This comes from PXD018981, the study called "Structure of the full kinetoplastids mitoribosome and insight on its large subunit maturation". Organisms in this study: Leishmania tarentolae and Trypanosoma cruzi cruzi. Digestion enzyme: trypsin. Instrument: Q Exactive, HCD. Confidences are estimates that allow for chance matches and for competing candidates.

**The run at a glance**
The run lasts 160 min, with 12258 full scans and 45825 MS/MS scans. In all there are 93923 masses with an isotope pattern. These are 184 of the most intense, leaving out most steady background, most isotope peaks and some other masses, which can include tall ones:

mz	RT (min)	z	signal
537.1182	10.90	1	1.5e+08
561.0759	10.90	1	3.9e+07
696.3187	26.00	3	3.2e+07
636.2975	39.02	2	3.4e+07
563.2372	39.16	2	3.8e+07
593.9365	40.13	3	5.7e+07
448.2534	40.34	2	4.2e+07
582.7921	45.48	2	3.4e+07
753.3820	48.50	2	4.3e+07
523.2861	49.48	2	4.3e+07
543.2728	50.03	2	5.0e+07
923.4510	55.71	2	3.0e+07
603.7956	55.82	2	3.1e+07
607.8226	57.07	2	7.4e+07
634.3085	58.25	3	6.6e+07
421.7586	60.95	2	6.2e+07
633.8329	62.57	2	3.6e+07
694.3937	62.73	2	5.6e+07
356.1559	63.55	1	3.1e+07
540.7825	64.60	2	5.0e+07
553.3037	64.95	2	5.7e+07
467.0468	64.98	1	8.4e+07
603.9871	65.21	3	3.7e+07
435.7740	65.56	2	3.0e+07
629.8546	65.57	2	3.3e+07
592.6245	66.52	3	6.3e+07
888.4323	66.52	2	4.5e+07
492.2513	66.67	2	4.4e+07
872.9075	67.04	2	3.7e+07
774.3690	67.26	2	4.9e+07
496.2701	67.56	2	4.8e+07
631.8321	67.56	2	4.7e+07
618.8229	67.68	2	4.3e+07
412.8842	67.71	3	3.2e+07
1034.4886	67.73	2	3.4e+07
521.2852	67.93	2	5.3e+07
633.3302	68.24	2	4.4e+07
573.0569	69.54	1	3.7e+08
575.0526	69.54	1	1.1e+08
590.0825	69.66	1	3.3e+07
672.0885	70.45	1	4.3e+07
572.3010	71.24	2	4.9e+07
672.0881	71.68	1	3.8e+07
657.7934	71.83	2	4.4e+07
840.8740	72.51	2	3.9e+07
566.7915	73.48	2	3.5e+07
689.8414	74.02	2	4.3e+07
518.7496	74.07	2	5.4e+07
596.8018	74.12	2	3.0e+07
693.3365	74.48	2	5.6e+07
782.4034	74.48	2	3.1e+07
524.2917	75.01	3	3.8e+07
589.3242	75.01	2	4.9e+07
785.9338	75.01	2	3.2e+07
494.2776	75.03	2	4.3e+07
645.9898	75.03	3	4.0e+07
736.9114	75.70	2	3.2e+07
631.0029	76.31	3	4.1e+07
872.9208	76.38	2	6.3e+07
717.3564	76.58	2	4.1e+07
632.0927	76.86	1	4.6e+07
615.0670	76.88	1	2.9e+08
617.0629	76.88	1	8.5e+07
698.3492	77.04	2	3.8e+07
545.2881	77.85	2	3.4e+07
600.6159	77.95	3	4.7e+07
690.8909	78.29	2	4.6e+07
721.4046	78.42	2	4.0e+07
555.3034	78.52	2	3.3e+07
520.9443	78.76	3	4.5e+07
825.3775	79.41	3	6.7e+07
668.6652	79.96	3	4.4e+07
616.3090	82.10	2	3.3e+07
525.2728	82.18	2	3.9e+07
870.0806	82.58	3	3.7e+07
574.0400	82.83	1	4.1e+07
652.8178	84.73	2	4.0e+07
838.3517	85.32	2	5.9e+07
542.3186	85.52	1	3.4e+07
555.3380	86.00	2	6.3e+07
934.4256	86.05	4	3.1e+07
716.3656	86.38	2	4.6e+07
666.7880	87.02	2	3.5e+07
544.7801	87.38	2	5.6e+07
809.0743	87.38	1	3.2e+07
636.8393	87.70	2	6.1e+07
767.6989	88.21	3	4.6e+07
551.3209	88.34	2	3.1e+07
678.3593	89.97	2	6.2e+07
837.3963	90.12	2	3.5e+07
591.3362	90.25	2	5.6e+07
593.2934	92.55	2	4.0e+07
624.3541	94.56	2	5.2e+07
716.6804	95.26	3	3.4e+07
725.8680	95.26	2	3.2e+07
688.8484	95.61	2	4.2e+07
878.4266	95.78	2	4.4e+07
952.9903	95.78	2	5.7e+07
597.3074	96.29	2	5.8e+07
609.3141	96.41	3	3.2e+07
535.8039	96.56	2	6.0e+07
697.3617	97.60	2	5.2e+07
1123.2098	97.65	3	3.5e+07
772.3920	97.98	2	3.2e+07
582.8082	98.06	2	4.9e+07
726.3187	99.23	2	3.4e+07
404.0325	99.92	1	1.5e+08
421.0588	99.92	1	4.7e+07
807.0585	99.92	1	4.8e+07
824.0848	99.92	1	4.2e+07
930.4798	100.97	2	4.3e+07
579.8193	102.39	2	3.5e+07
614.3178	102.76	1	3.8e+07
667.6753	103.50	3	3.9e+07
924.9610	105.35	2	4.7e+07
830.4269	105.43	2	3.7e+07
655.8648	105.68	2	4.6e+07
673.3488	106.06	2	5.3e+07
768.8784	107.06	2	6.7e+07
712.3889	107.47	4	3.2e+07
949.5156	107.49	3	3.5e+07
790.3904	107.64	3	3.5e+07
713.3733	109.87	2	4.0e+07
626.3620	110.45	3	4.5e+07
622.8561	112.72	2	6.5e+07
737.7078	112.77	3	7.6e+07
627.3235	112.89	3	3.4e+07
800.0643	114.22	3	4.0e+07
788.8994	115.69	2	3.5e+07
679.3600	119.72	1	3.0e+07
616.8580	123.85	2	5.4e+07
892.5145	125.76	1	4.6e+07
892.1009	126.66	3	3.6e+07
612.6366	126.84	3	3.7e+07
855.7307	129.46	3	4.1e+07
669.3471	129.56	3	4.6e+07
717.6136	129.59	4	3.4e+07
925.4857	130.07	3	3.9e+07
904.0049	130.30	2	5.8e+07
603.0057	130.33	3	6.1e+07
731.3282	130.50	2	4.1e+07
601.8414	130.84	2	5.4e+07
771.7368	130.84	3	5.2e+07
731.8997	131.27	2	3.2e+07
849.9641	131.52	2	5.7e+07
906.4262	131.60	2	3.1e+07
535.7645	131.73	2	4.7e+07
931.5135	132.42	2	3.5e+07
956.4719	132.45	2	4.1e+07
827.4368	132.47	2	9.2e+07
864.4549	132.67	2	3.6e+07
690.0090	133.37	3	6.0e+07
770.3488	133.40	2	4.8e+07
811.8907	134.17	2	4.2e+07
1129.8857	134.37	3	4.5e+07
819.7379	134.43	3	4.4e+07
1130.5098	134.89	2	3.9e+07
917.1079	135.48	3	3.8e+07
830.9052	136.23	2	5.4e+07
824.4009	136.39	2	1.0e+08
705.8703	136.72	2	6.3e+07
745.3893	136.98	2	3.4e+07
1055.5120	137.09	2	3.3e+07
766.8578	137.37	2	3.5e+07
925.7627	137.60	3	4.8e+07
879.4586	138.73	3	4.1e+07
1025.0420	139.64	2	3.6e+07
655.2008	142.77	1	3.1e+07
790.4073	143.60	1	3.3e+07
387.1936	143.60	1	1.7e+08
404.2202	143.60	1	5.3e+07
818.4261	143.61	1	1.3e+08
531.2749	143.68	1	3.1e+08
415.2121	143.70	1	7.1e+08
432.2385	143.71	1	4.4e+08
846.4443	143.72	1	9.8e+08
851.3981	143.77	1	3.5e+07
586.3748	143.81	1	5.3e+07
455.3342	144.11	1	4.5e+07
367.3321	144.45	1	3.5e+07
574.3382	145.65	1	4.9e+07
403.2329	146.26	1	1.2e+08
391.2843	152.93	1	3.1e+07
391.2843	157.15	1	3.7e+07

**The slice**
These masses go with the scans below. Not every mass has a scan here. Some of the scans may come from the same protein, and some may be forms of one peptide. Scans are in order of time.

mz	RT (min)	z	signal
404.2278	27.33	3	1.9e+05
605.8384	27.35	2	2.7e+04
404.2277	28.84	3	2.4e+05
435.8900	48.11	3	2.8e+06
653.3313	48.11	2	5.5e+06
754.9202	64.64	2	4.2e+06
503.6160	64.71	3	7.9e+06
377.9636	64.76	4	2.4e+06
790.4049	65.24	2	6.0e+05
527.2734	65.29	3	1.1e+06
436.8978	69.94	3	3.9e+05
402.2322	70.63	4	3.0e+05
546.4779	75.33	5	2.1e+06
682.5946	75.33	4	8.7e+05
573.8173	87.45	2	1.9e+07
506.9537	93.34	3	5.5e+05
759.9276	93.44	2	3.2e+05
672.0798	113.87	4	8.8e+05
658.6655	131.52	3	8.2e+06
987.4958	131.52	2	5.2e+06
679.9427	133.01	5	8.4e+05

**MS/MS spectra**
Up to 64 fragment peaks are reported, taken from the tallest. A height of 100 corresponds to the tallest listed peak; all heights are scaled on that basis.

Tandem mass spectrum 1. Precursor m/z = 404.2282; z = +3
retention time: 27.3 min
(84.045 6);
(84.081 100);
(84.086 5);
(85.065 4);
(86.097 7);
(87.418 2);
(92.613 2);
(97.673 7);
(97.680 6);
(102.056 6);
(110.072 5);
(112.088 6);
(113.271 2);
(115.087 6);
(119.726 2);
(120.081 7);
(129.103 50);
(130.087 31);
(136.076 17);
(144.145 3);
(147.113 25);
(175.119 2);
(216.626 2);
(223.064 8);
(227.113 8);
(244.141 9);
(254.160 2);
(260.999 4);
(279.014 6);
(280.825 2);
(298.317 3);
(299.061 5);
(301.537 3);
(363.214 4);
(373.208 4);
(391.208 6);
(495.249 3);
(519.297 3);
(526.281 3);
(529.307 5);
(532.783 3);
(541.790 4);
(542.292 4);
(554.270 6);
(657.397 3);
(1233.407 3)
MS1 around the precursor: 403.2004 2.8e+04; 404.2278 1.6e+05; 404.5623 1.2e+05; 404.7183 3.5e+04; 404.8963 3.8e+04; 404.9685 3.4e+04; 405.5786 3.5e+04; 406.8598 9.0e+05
Top hit: SRFYKRPEK (0.99)
Explained peaks: y1 147.113 | y3 373.208 | y4 529.307 | y5 657.397 | b2 244.141 | b3 391.208 | b4 554.270 | b8(2+) 532.783 | y1-18 129.103 | y1-17 130.087 | b2-17 227.113 | a3 363.214 | Imm-E-18 84.045 | Imm-K-17 84.081 | Imm-E 102.056 | Imm-R-17 112.088 | Imm-F 120.081 | Imm-Y 136.076

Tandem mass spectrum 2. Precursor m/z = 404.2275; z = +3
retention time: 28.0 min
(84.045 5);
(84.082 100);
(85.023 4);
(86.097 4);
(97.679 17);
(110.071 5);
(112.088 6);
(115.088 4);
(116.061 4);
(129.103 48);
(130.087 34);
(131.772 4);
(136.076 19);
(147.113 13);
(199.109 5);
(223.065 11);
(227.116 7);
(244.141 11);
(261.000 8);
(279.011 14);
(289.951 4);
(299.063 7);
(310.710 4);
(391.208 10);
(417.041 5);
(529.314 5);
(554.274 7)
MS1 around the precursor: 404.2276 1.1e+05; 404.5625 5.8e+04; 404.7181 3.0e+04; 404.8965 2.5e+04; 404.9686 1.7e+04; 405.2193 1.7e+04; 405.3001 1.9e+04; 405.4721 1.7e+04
The same precursor as scan 1. The peaks in common include that scan's b2, b3, b4, y1 and y4.
Top hit: SRFYKRPEK (0.99)
Explained peaks: y1 147.113 | y4 529.314 | b2 244.141 | b3 391.208 | b4 554.274 | y1-18 129.103 | y1-17 130.087 | b2-17 227.116 | Imm-E-18 84.045 | Imm-K-17 84.082 | Imm-R-17 112.088 | Imm-Y 136.076

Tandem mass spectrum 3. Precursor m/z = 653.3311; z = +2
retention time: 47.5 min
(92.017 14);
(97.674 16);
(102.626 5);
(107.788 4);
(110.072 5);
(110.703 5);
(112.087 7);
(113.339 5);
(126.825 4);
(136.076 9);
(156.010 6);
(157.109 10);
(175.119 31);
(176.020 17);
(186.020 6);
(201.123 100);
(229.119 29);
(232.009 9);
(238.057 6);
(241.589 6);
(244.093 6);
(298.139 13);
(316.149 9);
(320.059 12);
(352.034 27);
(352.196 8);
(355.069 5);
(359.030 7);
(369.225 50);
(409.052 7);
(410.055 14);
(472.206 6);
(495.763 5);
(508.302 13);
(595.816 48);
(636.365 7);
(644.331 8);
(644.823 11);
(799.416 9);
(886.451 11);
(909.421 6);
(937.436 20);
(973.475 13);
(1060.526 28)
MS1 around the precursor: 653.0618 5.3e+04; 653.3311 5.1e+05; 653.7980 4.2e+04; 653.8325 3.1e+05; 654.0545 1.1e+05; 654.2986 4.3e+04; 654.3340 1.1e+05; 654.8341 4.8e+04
Top hit: DISSSYQRPPR (0.99)
Explained peaks: y1 175.119 | y3 369.225 | y8(2+) 495.763 | y10(2+) 595.816 | b2 229.119 | b3 316.149 | b8 937.436 | y1-18 157.109 | y3-17 352.196 | y4-17 508.302 | y5-17 636.365 | y6-17 799.416 | y7-17 886.451 | y8-17 973.475 | y9-17 1060.526 | b3-18 298.139 | b5-18 472.206 | a2 201.123 | precursor-18(2+) 644.331 | precursor-17(2+) 644.823 | Imm-R-17 112.087 | Imm-Y 136.076

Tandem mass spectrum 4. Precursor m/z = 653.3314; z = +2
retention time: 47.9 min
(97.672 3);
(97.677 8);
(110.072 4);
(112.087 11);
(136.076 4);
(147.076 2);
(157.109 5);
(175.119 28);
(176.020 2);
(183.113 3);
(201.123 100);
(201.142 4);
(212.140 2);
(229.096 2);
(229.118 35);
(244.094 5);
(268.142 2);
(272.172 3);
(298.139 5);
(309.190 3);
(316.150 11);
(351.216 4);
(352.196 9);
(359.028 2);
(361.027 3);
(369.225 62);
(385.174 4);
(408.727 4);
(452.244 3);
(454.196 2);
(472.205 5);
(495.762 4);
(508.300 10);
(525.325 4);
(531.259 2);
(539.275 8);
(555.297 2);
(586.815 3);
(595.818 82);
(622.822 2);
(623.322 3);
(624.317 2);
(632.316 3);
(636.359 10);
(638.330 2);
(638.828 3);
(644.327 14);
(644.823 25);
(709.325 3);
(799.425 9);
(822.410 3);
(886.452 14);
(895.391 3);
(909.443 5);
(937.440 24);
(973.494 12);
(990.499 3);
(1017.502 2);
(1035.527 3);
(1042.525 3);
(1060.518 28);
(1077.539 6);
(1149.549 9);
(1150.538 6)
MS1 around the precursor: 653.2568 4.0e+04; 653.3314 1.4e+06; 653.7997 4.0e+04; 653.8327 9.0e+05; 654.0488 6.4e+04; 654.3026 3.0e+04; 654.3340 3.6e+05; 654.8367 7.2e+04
The same precursor as scan 3 and at about the same time. Recurring here: that scan's b2, b3, b8, y1, y3, y8(2+) and y10(2+).
Top hit: DISSSYQRPPR (0.99)
Explained peaks: y1 175.119 | y2 272.172 | y3 369.225 | y4 525.325 | y6(2+) 408.727 | y7(2+) 452.244 | y8(2+) 495.762 | y9 1077.539 | y9(2+) 539.275 | y10(2+) 595.818 | b2 229.118 | b3 316.150 | b8 937.440 | y1-18 157.109 | y3-18 351.216 | y3-17 352.196 | y4-17 508.300 | y5-17 636.359 | y6-17 799.425 | y7-17 886.452 | y8-17 973.494 | y9-17 1060.518 | y10-18(2+) 586.815 | b3-18 298.139 | b4-18 385.174 | b5-18 472.205 | a2 201.123 | a8 909.443 | precursor-18(2+) 644.327 | precursor-17(2+) 644.823 | Imm-R-17 112.087 | Imm-Y 136.076

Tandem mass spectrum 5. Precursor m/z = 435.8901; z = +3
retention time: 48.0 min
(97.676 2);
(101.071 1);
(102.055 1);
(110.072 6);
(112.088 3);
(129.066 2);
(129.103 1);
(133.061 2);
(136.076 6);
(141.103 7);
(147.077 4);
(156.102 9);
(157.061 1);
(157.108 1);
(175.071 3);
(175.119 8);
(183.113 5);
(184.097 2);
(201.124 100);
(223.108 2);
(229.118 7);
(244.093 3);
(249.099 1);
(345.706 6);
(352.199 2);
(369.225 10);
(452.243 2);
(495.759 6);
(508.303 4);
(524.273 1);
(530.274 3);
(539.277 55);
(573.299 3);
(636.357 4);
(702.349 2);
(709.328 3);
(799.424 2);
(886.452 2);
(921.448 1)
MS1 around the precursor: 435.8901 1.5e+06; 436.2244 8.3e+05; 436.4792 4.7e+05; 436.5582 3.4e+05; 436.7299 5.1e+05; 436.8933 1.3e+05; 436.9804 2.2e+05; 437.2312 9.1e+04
Same neutral mass as scan 4, at another charge and at about the same time. The peaks in common include scan 4's b2, y1, y3, y7(2+), y8(2+) and y9(2+).
Top hit: DISSSYQRPPR (0.99)
Explained peaks: y1 175.119 | y3 369.225 | y7(2+) 452.243 | y8(2+) 495.759 | y9(2+) 539.277 | b2 229.118 | y1-18 157.108 | y3-17 352.199 | y4-17 508.303 | y5-17 636.357 | y6-17 799.424 | y7-17 886.452 | y9-18(2+) 530.274 | a2 201.124 | int(SS-28) 147.077 | int(SS-18) 157.061 | int(SS) 175.071 | Imm-Q 101.071 | Imm-R-17 112.088 | Imm-Y 136.076

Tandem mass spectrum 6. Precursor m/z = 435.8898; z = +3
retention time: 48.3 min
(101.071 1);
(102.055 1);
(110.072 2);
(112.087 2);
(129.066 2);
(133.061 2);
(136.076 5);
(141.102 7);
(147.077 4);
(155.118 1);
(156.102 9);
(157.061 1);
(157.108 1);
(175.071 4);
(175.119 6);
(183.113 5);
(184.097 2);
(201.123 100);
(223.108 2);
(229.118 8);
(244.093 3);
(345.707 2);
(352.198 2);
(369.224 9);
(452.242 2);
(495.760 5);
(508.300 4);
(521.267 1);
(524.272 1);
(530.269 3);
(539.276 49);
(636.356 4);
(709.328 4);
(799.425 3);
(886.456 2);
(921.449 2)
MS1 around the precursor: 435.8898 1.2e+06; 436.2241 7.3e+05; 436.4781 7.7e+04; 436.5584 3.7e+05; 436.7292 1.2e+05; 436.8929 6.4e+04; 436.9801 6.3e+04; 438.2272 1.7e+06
Same neutral mass as scan 3, at another charge. Shared peaks include that scan's b2, y1, y3 and y8(2+).
Top hit: DISSSYQRPPR (0.99)
Explained peaks: y1 175.119 | y3 369.224 | y7(2+) 452.242 | y8(2+) 495.760 | y9(2+) 539.276 | b2 229.118 | y1-18 157.108 | y3-17 352.198 | y4-17 508.300 | y5-17 636.356 | y6-17 799.425 | y7-17 886.456 | y9-18(2+) 530.269 | a2 201.123 | int(SS-28) 147.077 | int(SS-18) 157.061 | int(SS) 175.071 | Imm-Q 101.071 | Imm-R-17 112.087 | Imm-Y 136.076

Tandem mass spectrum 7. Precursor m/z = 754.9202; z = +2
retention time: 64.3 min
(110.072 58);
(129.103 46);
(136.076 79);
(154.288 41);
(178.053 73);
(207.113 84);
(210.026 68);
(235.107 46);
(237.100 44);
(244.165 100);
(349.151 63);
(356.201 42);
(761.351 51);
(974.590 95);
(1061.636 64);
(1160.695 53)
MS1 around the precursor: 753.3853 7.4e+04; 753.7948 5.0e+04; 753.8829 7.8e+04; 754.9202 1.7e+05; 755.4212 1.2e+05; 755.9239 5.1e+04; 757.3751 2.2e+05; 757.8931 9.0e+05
Top hit: AYNVSPNLLRHPK (0.90)
Explained peaks: y2 244.165 | y8 974.590 | y9 1061.636 | y10 1160.695 | b2 235.107 | b3 349.151 | y1-18 129.103 | a2 207.113 | Imm-H 110.072 | Imm-Y 136.076

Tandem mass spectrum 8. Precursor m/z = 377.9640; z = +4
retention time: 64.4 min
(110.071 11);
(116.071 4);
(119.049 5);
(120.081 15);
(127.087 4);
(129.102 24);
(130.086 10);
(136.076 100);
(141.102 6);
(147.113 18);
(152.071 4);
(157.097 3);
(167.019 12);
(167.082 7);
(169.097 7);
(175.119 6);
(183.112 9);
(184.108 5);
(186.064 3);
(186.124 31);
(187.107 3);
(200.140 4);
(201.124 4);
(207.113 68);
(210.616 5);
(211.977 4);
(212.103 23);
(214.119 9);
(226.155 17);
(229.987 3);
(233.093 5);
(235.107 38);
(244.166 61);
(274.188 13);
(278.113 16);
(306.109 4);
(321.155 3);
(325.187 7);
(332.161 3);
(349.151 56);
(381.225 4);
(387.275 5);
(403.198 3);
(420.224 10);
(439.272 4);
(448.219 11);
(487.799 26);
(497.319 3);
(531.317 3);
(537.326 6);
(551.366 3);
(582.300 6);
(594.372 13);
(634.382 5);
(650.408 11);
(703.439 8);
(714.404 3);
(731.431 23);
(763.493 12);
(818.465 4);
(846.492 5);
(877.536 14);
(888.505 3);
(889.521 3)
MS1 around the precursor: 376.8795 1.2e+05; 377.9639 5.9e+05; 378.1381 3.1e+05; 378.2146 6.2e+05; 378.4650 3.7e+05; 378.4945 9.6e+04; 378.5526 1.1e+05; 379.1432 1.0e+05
Same neutral mass as scan 7, at another charge and at about the same time. Shared peaks include scan 7's b2, b3 and y2.
Top hit: AYNVSPNLLRHPK (0.99)
Explained peaks: y1 147.113 | y2 244.166 | y3 381.225 | y4 537.326 | y5 650.408 | y6 763.493 | y7 877.536 | y7(2+) 439.272 | y8(2+) 487.799 | y9(2+) 531.317 | b2 235.107 | b3 349.151 | b4 448.219 | y1-18 129.102 | y1-17 130.086 | y2-18 226.155 | a2 207.113 | a3 321.155 | a4 420.224 | int(VS-18) 169.097 | int(PN-28) 184.108 | int(NV-28) 186.124 | int(VS) 187.107 | int(PN) 212.103 | int(NV) 214.119 | int(YN) 278.113 | int(PNL) 325.187 | int(NLLR) 497.319 | int(PNLLR) 594.372 | int(PNLLRH) 731.431 | Imm-H 110.071 | Imm-Y 136.076

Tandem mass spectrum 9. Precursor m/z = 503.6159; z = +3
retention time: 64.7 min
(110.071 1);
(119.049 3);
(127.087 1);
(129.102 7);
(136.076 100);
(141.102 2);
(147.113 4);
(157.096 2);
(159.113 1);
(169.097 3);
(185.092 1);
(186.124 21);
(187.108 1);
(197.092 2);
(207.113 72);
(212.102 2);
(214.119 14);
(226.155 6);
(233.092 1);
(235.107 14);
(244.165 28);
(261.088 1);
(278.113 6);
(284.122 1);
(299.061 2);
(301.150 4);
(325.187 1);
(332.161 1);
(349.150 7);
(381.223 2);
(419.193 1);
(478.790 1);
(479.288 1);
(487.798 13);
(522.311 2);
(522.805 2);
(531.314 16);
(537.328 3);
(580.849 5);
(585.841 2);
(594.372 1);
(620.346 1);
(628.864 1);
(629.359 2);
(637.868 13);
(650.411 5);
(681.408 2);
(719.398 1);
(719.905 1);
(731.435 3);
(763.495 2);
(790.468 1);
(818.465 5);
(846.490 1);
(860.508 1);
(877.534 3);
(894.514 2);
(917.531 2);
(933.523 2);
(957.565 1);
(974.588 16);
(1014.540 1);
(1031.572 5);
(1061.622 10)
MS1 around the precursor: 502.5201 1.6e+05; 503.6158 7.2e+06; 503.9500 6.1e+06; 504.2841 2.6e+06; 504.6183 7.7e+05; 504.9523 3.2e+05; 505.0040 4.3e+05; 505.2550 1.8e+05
The same neutral mass as scan 7, at another charge and at about the same time. Recurring here: that scan's b2, b3, y2, y8 and y9.
Top hit: AYNVSPNLLRHPK (0.99)
Explained peaks: y1 147.113 | y2 244.165 | y3 381.223 | y4 537.328 | y5 650.411 | y6 763.495 | y7 877.534 | y8 974.588 | y8(2+) 487.798 | y9 1061.622 | y9(2+) 531.314 | y10(2+) 580.849 | y11(2+) 637.868 | y12(2+) 719.398 | b2 235.107 | b3 349.150 | y1-18 129.102 | y2-18 226.155 | y7-17 860.508 | y8-17 957.565 | y8-17(2+) 479.288 | y9-18(2+) 522.311 | y9-17(2+) 522.805 | y11-18(2+) 628.864 | y11-17(2+) 629.359 | a2 207.113 | int(SP-28) 157.096 | int(VS-28) 159.113 | int(VS-18) 169.097 | int(SP) 185.092 | int(NV-28) 186.124 | int(VS) 187.108 | int(PN) 212.102 | int(NV) 214.119 | int(YN) 278.113 | int(NVS) 301.150 | int(PNL) 325.187 | int(PNLLR) 594.372 | int(PNLLRH) 731.435 | Imm-H 110.071 | Imm-Y 136.076 | y12(2+) isotope 719.905

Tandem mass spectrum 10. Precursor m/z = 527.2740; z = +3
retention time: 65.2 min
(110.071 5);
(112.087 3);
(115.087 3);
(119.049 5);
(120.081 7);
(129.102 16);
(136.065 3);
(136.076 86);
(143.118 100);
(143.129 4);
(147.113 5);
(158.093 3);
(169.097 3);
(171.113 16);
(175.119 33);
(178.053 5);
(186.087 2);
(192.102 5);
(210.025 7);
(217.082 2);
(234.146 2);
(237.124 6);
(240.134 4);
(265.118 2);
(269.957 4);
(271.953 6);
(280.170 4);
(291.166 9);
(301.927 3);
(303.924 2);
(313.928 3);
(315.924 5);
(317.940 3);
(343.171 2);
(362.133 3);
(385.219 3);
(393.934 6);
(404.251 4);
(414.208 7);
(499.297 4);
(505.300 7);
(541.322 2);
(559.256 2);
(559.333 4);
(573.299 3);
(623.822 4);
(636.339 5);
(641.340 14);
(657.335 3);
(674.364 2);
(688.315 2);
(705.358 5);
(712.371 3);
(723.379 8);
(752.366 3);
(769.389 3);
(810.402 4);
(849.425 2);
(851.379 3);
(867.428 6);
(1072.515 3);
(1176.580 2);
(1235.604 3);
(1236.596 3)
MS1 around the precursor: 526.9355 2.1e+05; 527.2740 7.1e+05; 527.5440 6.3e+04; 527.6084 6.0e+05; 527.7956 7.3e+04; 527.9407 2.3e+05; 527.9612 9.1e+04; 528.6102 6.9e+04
Top hit: GIYTDEKVDLRDR (0.99)
Explained peaks: y1 175.119 | y4 559.333 | y4(2+) 280.170 | y5 674.364 | y9(2+) 573.299 | y10(2+) 623.822 | y11(2+) 705.358 | b2 171.113 | y1-17 158.093 | y4-18 541.322 | y5-17 657.335 | a2 143.118 | int(TD) 217.082 | int(YT-28) 237.124 | int(YT) 265.118 | int(DLR) 385.219 | Imm-R-17 112.087 | Imm-Y 136.076

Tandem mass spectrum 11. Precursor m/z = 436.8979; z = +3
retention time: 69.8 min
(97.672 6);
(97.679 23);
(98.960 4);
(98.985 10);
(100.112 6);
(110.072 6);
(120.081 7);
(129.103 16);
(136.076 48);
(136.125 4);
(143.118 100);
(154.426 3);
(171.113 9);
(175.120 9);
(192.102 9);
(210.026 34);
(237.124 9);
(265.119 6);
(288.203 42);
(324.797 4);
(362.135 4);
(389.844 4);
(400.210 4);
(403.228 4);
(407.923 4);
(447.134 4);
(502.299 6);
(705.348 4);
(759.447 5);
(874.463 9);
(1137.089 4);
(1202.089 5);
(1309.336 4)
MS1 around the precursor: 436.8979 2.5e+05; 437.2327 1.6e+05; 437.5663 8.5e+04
Compared with scan 10, the neutral mass is about 271.13 Da lighter. Shared peaks include that scan's b2 and y1. Shifted by that mass: scan 10's y4 to 288.203 (y2 here), y5 to 403.228 (y3 here).
Top hit: GIYTDEKVDLR (0.99)
Explained peaks: y1 175.120 | y2 288.203 | y3 403.228 | y4 502.299 | y7 874.463 | b2 171.113 | a2 143.118 | int(YT-28) 237.124 | int(YT) 265.119 | Imm-Y 136.076

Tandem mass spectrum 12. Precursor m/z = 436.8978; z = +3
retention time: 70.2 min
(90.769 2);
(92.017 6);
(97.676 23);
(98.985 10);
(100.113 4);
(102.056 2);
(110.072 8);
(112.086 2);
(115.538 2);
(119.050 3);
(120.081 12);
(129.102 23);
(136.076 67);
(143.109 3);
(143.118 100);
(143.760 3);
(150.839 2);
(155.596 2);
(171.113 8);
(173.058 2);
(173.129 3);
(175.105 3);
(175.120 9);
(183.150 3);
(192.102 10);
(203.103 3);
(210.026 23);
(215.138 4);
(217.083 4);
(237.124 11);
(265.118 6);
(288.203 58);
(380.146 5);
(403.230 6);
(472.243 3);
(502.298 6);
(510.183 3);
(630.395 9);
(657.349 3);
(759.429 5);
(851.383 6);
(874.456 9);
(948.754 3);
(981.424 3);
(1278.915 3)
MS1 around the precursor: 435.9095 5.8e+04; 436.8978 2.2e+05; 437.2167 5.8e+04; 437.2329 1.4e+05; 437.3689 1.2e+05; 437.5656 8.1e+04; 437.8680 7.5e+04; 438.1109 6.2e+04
The same precursor as scan 11 and at about the same time. The peaks in common include scan 11's b2, y1, y2, y3, y4 and y7.
Top hit: GIYTDEKVDLR (0.99)
Explained peaks: y1 175.120 | y2 288.203 | y3 403.230 | y4 502.298 | y5 630.395 | y6 759.429 | y7 874.456 | b2 171.113 | a2 143.118 | int(TD) 217.083 | int(YT-28) 237.124 | int(YT) 265.118 | int(YTD) 380.146 | int(DEKV) 472.243 | Imm-E 102.056 | Imm-R-17 112.086 | Imm-Y 136.076

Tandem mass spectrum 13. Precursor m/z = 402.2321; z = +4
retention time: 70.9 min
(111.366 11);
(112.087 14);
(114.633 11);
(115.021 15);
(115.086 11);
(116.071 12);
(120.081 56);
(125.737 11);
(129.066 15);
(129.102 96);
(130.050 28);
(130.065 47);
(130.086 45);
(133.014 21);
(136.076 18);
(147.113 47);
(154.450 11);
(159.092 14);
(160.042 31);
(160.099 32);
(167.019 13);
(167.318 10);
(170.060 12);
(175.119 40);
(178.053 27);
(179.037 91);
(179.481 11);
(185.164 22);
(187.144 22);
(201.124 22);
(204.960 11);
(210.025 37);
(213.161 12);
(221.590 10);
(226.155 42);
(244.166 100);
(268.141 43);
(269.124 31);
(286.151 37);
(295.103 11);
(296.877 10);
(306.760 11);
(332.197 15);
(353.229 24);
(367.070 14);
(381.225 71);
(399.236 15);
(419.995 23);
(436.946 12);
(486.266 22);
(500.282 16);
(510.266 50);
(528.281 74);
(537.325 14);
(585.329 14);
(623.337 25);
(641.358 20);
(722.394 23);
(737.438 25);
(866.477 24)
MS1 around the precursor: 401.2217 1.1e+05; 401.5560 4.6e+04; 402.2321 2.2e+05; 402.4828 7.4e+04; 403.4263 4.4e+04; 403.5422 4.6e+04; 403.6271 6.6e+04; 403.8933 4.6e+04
Top hit: ERLELVESIRHPK (0.99)
Explained peaks: y1 147.113 | y2 244.166 | y3 381.225 | y4 537.325 | y6 737.438 | y7 866.477 | b2 286.151 | b3 399.236 | b4 528.281 | b5 641.358 | y1-18 129.102 | y1-17 130.086 | y2-18 226.155 | b2-18 268.141 | b2-17 269.124 | b4-18 510.266 | a4 500.282 | int(ESIR) 486.266 | Imm-R-17 112.087

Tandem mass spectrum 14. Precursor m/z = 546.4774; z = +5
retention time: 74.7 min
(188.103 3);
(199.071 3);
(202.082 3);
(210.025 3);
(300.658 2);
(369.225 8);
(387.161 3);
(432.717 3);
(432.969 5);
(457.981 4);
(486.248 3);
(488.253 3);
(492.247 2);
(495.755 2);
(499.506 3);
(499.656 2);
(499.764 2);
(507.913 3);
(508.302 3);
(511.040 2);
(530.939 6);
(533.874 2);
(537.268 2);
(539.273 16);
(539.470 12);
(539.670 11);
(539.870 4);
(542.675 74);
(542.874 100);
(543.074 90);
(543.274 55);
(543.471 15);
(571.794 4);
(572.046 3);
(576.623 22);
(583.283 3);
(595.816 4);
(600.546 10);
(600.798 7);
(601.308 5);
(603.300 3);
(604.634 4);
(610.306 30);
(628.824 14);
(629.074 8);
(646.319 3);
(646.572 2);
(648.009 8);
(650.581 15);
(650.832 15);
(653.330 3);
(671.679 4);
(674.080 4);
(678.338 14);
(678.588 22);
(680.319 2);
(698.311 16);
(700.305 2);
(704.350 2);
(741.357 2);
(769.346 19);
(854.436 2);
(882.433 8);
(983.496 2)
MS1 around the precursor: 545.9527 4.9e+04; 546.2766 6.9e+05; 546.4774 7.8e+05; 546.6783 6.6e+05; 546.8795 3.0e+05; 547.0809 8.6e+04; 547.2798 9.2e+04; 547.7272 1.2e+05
Top hit: QSLDRDALTHERDISSSYQRPPR isolated at M+1 (0.98)
Explained peaks: y3 369.225 | y8(2+) 495.755 | y9(2+) 539.273 | y10(2+) 595.816 | y11(2+) 653.330 | y13(3+) 530.939 | y14(3+) 576.623 | y15(3+) 610.306 | y17(3+) 671.679 | b5(2+) 300.658 | y4-17 508.302 | b2-17 199.071 | b5-17 583.283 | b6-17 698.311 | b7-17 769.346 | b8-17 882.433 | b9-17(2+) 492.247 | a2 188.103 | precursor-18(5+) 542.675 | precursor-17(5+) 542.874 | int(DRD) 387.161 | precursor-17(5+) isotope 543.074 | precursor-17(5+) 2nd isotope 543.274 | precursor-17(5+) 3rd isotope 543.471

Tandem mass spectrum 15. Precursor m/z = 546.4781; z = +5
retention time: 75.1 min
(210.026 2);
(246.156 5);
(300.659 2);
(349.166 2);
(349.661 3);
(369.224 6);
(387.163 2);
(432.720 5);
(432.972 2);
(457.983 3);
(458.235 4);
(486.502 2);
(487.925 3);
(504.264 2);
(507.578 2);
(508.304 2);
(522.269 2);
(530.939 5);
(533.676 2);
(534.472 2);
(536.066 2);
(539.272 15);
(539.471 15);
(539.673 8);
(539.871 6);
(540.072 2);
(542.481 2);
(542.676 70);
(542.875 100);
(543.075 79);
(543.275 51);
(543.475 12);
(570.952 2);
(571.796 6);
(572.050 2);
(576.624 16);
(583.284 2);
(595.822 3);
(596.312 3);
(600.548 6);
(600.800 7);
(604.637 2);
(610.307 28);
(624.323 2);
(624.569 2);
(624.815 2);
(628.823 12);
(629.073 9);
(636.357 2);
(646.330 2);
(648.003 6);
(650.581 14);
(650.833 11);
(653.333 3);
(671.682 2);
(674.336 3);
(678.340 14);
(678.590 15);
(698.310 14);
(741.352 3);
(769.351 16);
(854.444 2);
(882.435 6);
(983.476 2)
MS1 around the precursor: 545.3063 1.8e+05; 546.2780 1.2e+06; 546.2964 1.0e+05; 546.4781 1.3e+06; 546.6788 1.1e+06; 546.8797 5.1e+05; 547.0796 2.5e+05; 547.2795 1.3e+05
Top hit: QSLDRDALTHERDISSSYQRPPR isolated at M+1 (0.99)
Explained peaks: y3 369.224 | y9(2+) 539.272 | y10(2+) 595.822 | y11(2+) 653.333 | y12(3+) 487.925 | y13(3+) 530.939 | y14(3+) 576.624 | y15(3+) 610.307 | y16(3+) 648.003 | y17(3+) 671.682 | b5(2+) 300.659 | y4-17 508.304 | y5-17 636.357 | b5-17 583.284 | b6-17 698.310 | b6-18(2+) 349.166 | b6-17(2+) 349.661 | b7-17 769.351 | b8-17 882.435 | b9-17 983.476 | precursor-18(5+) 542.676 | precursor-17(5+) 542.875 | int(DRD) 387.163 | precursor-17(5+) isotope 543.075 | precursor-17(5+) 2nd isotope 543.275 | precursor-17(5+) 3rd isotope 543.475

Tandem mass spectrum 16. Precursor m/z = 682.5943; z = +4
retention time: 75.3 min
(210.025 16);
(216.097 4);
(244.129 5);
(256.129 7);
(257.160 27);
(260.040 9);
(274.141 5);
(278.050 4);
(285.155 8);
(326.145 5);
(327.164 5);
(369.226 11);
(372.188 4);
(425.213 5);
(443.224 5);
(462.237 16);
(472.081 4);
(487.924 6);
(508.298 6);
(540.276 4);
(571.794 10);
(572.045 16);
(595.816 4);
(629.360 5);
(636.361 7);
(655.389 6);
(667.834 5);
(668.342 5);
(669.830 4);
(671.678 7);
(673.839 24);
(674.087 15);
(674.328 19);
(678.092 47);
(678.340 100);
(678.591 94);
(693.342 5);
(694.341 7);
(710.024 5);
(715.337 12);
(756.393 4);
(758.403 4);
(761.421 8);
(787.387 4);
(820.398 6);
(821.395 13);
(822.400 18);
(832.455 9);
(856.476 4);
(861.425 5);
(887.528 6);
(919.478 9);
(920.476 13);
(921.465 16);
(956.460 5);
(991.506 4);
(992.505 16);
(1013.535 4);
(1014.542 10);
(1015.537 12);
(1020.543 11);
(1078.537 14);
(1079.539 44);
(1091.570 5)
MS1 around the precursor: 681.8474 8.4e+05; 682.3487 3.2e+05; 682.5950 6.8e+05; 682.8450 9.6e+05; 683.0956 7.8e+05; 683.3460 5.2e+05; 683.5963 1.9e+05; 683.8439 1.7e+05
Top hit: QSLDRDALTHERDISSSYQRPPR (0.80); or other (0.20)
Explained peaks: y3 369.226 | y10(2+) 595.816 | y12(3+) 487.924 | y17(3+) 671.678 | y18(3+) 710.024 | b2 216.097 | b6 715.337 | b17(2+) 956.460 | y4-17 508.298 | y5-17 636.361 | y13-17(2+) 787.387 | precursor-18(4+) 678.092 | precursor-17(4+) 678.340 | precursor-17(4+) isotope 678.591

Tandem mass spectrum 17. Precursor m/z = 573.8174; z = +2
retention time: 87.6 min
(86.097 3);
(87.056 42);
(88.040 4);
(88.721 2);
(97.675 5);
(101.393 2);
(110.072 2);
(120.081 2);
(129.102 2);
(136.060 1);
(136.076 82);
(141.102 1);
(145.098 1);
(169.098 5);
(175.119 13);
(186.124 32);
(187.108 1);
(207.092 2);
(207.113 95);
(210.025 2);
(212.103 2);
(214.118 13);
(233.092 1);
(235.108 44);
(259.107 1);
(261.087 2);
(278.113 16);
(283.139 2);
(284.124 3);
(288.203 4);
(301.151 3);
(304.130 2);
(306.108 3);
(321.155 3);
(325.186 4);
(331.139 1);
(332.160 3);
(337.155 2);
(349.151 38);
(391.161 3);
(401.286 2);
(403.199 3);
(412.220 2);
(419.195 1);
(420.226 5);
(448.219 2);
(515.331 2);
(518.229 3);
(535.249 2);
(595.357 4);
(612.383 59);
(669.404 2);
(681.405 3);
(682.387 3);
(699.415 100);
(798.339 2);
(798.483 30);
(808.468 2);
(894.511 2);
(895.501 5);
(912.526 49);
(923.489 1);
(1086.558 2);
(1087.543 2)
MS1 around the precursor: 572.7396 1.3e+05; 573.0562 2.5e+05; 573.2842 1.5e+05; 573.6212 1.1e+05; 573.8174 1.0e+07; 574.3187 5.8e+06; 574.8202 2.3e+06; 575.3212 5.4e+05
Top hit: AYNVSPNLLR (0.50); or AYNVSPNILR (0.50)
I/L variants: identical fragment masses.
Explained peaks under the best match: y1 175.119 | y2 288.203 | y3 401.286 | y4 515.331 | y5 612.383 | y6 699.415 | y7 798.483 | y8 912.526 | b2 235.108 | b3 349.151 | b4 448.219 | b5 535.249 | y5-17 595.357 | y6-18 681.405 | y6-17 682.387 | y8-18 894.511 | y8-17 895.501 | b3-18 331.139 | b5-17 518.229 | a2 207.113 | a3 321.155 | a4 420.226 | int(VS-18) 169.098 | int(NV-28) 186.124 | int(VS) 187.108 | int(PN) 212.103 | int(NV) 214.118 | int(YN) 278.113 | int(NVS-18) 283.139 | int(NVS) 301.151 | int(PNL) 325.186 | int(SPNL) 412.220 | Imm-L/I 86.097 | Imm-N 87.056 | Imm-Y 136.076

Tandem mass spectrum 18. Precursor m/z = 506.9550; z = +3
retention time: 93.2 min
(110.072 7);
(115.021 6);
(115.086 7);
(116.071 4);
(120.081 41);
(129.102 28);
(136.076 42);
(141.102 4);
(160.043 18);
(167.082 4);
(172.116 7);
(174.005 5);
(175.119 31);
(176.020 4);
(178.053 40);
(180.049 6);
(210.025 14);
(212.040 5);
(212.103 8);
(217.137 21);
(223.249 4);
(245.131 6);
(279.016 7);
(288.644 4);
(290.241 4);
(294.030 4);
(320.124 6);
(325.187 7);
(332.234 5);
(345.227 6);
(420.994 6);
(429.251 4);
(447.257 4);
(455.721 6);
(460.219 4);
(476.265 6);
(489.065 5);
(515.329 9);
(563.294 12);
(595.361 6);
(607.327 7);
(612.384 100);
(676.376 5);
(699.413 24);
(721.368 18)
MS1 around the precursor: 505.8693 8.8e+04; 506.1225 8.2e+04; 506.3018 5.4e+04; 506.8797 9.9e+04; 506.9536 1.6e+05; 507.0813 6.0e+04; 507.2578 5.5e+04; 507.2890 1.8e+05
Top hit: MLKAYNVSPNLLR (0.99)
Explained peaks: y1 175.119 | y4 515.329 | y5 612.384 | y6 699.413 | b2 245.131 | b5 607.327 | b6 721.368 | y5-17 595.361 | a2 217.137 | a3 345.227 | int(PN) 212.103 | int(PNL) 325.187 | Imm-Y 136.076

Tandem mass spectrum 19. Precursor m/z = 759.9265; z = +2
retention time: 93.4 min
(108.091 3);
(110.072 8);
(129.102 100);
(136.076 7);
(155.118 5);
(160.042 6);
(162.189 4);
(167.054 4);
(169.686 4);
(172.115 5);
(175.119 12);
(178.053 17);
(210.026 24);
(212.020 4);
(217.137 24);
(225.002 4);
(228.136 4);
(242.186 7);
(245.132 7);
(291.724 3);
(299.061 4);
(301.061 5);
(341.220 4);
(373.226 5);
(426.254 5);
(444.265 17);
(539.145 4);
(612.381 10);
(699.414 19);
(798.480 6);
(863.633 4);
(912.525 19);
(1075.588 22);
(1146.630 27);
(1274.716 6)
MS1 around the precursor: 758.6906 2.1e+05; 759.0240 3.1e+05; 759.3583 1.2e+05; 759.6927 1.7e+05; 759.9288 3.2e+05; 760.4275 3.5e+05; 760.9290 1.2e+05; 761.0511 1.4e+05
Same neutral mass as scan 18, in a different charge state and at about the same time. Recurring here: that scan's b2, y1, y5 and y6.
Top hit: MLKAYNVSPNLLR (0.99)
Explained peaks: y1 175.119 | y5 612.381 | y6 699.414 | y7 798.480 | y8 912.525 | y9 1075.588 | y10 1146.630 | y11 1274.716 | b2 245.132 | b3 373.226 | b4 444.265 | b4-18 426.254 | a2 217.137 | int(NL) 228.136 | int(LK) 242.186 | int(NLL) 341.220 | Imm-Y 136.076

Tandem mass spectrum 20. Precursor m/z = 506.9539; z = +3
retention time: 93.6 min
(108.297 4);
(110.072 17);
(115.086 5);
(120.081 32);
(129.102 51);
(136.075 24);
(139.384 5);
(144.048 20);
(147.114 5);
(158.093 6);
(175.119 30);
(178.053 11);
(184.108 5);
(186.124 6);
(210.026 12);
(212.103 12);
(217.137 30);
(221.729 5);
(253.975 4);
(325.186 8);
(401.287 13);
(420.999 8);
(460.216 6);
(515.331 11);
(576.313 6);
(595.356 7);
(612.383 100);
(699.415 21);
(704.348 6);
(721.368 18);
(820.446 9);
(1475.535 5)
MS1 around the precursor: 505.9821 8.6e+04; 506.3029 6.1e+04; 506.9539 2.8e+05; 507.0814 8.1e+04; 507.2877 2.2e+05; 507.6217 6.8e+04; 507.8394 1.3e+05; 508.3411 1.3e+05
The same neutral mass as scan 19, at another charge and at about the same time. The peaks in common include that scan's y1, y5 and y6.
Top hit: MLKAYNVSPNLLR (0.99)
Explained peaks: y1 175.119 | y3 401.287 | y4 515.331 | y5 612.383 | y6 699.415 | b6 721.368 | b7 820.446 | y1-17 158.093 | y5-17 595.356 | b6-17 704.348 | a2 217.137 | int(PN-28) 184.108 | int(PN) 212.103 | int(PNL) 325.186 | Imm-Y 136.075

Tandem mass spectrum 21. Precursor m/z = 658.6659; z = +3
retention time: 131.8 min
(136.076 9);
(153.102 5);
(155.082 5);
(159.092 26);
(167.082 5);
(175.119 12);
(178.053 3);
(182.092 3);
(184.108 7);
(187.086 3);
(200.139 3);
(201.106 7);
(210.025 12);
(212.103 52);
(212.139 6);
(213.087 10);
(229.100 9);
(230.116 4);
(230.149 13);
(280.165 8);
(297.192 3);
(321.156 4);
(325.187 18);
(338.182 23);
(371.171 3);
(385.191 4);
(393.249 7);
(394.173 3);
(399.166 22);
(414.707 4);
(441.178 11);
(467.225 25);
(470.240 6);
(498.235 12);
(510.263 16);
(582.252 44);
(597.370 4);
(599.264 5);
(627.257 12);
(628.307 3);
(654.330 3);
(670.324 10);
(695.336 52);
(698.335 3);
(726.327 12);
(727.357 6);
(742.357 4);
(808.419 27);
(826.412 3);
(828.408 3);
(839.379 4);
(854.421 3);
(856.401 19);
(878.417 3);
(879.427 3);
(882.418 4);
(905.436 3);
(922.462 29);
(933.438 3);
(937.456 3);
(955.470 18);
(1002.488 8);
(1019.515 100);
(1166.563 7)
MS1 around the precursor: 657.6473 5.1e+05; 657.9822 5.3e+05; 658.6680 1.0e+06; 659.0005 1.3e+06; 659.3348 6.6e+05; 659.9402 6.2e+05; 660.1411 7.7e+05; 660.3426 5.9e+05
Top hit: TKPMPDWVPNIIDEYR (0.99)
Explained peaks: y1 175.119 | y2 338.182 | y3 467.225 | y4 582.252 | y5 695.336 | y6 808.419 | y7 922.462 | y8 1019.515 | y8(2+) 510.263 | b2 230.149 | b6 670.324 | b7 856.401 | b8 955.470 | b10 1166.563 | y2-17 321.156 | y7-17 905.436 | y8-17 1002.488 | b2-18 212.139 | b7-17 839.379 | b8-18 937.456 | a7 828.408 | int(PN-28) 184.108 | int(PM-28) 201.106 | int(PN) 212.103 | int(PD) 213.087 | int(PM) 229.100 | int(PNI) 325.187 | int(PDW) 399.166 | int(PMPD) 441.178 | int(PDWV) 498.235 | int(PMPDW) 627.257 | int(PMPDWV) 726.327 | Imm-Y 136.076 | Imm-W 159.092

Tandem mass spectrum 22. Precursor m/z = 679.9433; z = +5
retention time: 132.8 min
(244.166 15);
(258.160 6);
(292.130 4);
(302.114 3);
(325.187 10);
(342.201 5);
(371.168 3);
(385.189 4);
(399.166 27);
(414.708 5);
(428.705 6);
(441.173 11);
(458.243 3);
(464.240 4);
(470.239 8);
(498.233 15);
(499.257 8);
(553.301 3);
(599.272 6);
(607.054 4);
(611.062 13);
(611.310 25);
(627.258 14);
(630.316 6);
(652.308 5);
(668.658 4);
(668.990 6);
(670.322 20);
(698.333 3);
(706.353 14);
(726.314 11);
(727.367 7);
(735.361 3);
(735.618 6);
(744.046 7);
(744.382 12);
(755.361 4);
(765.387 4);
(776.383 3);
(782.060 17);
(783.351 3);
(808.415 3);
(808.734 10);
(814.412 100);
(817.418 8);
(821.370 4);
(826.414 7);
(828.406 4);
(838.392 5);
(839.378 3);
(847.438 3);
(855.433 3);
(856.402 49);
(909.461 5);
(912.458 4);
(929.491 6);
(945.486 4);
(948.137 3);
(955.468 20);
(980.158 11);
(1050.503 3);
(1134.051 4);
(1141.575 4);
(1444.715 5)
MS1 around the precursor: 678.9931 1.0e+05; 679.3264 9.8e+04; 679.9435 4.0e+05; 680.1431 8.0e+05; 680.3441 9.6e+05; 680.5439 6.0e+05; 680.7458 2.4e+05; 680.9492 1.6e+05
Compared with scan 21, the neutral mass is about 1421.70 Da heavier. Recurring here: that scan's b6, b7 and b8.
Top hit: TKPMPDWVPNIIDEYRQSLDRDALTHER (0.90)
Explained peaks: y8(2+) 499.257 | y15(3+) 630.316 | y16(3+) 668.658 | y17(3+) 706.353 | y18(3+) 744.046 | y19(3+) 782.060 | y20(3+) 814.412 | y21(3+) 847.438 | y22(3+) 909.461 | y24(3+) 980.158 | b4 458.243 | b6 670.322 | b7 856.402 | b7(2+) 428.705 | b8 955.468 | y17-17(2+) 1050.503 | b6-18 652.308 | b7-18 838.392 | b7-17 839.378 | b19-17(2+) 1134.051 | a7 828.406 | int(DW) 302.114 | int(PNI) 325.187 | int(IID) 342.201 | int(PDW) 399.166 | int(PDWV) 498.233 | int(PNIID) 553.301 | int(PMPDW) 627.258 | y16(3+) isotope 668.990 | y18(3+) isotope 744.382

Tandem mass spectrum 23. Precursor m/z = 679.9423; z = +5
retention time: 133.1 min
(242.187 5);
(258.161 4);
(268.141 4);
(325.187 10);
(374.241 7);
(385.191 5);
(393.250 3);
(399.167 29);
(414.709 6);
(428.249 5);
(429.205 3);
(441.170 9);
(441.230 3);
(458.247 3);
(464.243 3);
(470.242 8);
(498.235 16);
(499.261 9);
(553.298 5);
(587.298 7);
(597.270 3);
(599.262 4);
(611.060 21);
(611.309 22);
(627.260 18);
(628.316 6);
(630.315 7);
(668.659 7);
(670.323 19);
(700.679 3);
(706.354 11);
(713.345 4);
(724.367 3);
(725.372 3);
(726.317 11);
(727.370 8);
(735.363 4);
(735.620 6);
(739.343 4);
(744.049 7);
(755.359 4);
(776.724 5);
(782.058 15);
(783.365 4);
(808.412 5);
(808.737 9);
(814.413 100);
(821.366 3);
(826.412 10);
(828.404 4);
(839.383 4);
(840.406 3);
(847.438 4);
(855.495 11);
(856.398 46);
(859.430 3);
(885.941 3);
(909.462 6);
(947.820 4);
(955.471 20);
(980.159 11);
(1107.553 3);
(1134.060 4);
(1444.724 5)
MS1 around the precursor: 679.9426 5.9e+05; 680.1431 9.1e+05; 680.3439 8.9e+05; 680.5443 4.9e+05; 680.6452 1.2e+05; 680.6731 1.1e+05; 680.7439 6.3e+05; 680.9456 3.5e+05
The same precursor as scan 22 and at about the same time. Recurring here: scan 22's y16(3+), y17(3+), y18(3+), y19(3+), y20(3+), y21(3+), y22(3+) and y24(3+).
Top hit: TKPMPDWVPNIIDEYRQSLDRDALTHER (0.90)
Explained peaks: y8(2+) 499.261 | y14(3+) 587.298 | y15(3+) 630.315 | y16(3+) 668.659 | y17(3+) 706.354 | y18(3+) 744.049 | y19(3+) 782.058 | y20(3+) 814.413 | y21(3+) 847.438 | y22(3+) 909.462 | y23(3+) 947.820 | y24(3+) 980.159 | b4 458.247 | b6 670.323 | b7 856.398 | b8 955.471 | b18(3+) 724.367 | b7-17 839.383 | b19-17(2+) 1134.060 | a7 828.404 | int(PNI) 325.187 | int(PDW) 399.167 | int(PDWV) 498.235 | int(PNIID) 553.298 | int(PMPDW) 627.260

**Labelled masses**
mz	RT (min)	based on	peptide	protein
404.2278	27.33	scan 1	SRFYKRPEK	KOW domain-containing protein (A0A640KIY1)
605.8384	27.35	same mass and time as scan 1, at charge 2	SRFYKRPEK	KOW domain-containing protein (A0A640KIY1)
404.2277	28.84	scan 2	SRFYKRPEK	KOW domain-containing protein (A0A640KIY1)
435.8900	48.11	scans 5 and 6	DISSSYQRPPR	tRNA/rRNA methyltransferase SpoU type domain-containing protein (A0A640KZ34)
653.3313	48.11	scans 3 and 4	DISSSYQRPPR	tRNA/rRNA methyltransferase SpoU type domain-containing protein (A0A640KZ34)
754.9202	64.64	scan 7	AYNVSPNLLRHPK	KOW domain-containing protein (A0A640KIY1)
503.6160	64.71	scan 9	AYNVSPNLLRHPK	KOW domain-containing protein (A0A640KIY1)
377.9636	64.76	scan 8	AYNVSPNLLRHPK	KOW domain-containing protein (A0A640KIY1)
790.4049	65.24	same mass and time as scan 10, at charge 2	GIYTDEKVDLRDR	KOW domain-containing protein (A0A640KIY1)
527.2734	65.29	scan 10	GIYTDEKVDLRDR	KOW domain-containing protein (A0A640KIY1)
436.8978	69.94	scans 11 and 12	GIYTDEKVDLR	KOW domain-containing protein (A0A640KIY1)
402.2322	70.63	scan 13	ERLELVESIRHPK	KOW domain-containing protein (A0A640KIY1)
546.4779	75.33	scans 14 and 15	QSLDRDALTHERDISSSYQRPPR isolated at M+1	tRNA/rRNA methyltransferase SpoU type domain-containing protein (A0A640KZ34)
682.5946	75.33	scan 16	QSLDRDALTHERDISSSYQRPPR (uncertain)	tRNA/rRNA methyltransferase SpoU type domain-containing protein (A0A640KZ34), if the peptide is right
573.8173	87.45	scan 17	AYNVSPNLLR (I or L uncertain)	KOW domain-containing protein (A0A640KIY1)
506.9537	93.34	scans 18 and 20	MLKAYNVSPNLLR	KOW domain-containing protein (A0A640KIY1)
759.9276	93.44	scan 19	MLKAYNVSPNLLR	KOW domain-containing protein (A0A640KIY1)
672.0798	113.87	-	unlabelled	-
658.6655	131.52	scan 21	TKPMPDWVPNIIDEYR	tRNA/rRNA methyltransferase SpoU type domain-containing protein (A0A640KZ34)
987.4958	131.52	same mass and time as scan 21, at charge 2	TKPMPDWVPNIIDEYR	tRNA/rRNA methyltransferase SpoU type domain-containing protein (A0A640KZ34)
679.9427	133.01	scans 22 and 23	TKPMPDWVPNIIDEYRQSLDRDALTHER	tRNA/rRNA methyltransferase SpoU type domain-containing protein (A0A640KZ34)

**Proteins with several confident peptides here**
- Scans 1, 2, 7, 8, 9, 10, 11, 12, 13, 17, 18, 19 and 20: 7 peptides of KOW domain-containing protein (LtaPh_2517100, A0A640KIY1). These scans cover residues 9-33 and 41-66 of its 293 residues.
- Scans 3, 4, 5, 6, 14, 15, 21, 22 and 23: 4 peptides of tRNA/rRNA methyltransferase SpoU type domain-containing protein (LtaPh_3529100, A0A640KZ34). These scans cover residues 657-695 of its 695 residues. Scan 16 may belong here too.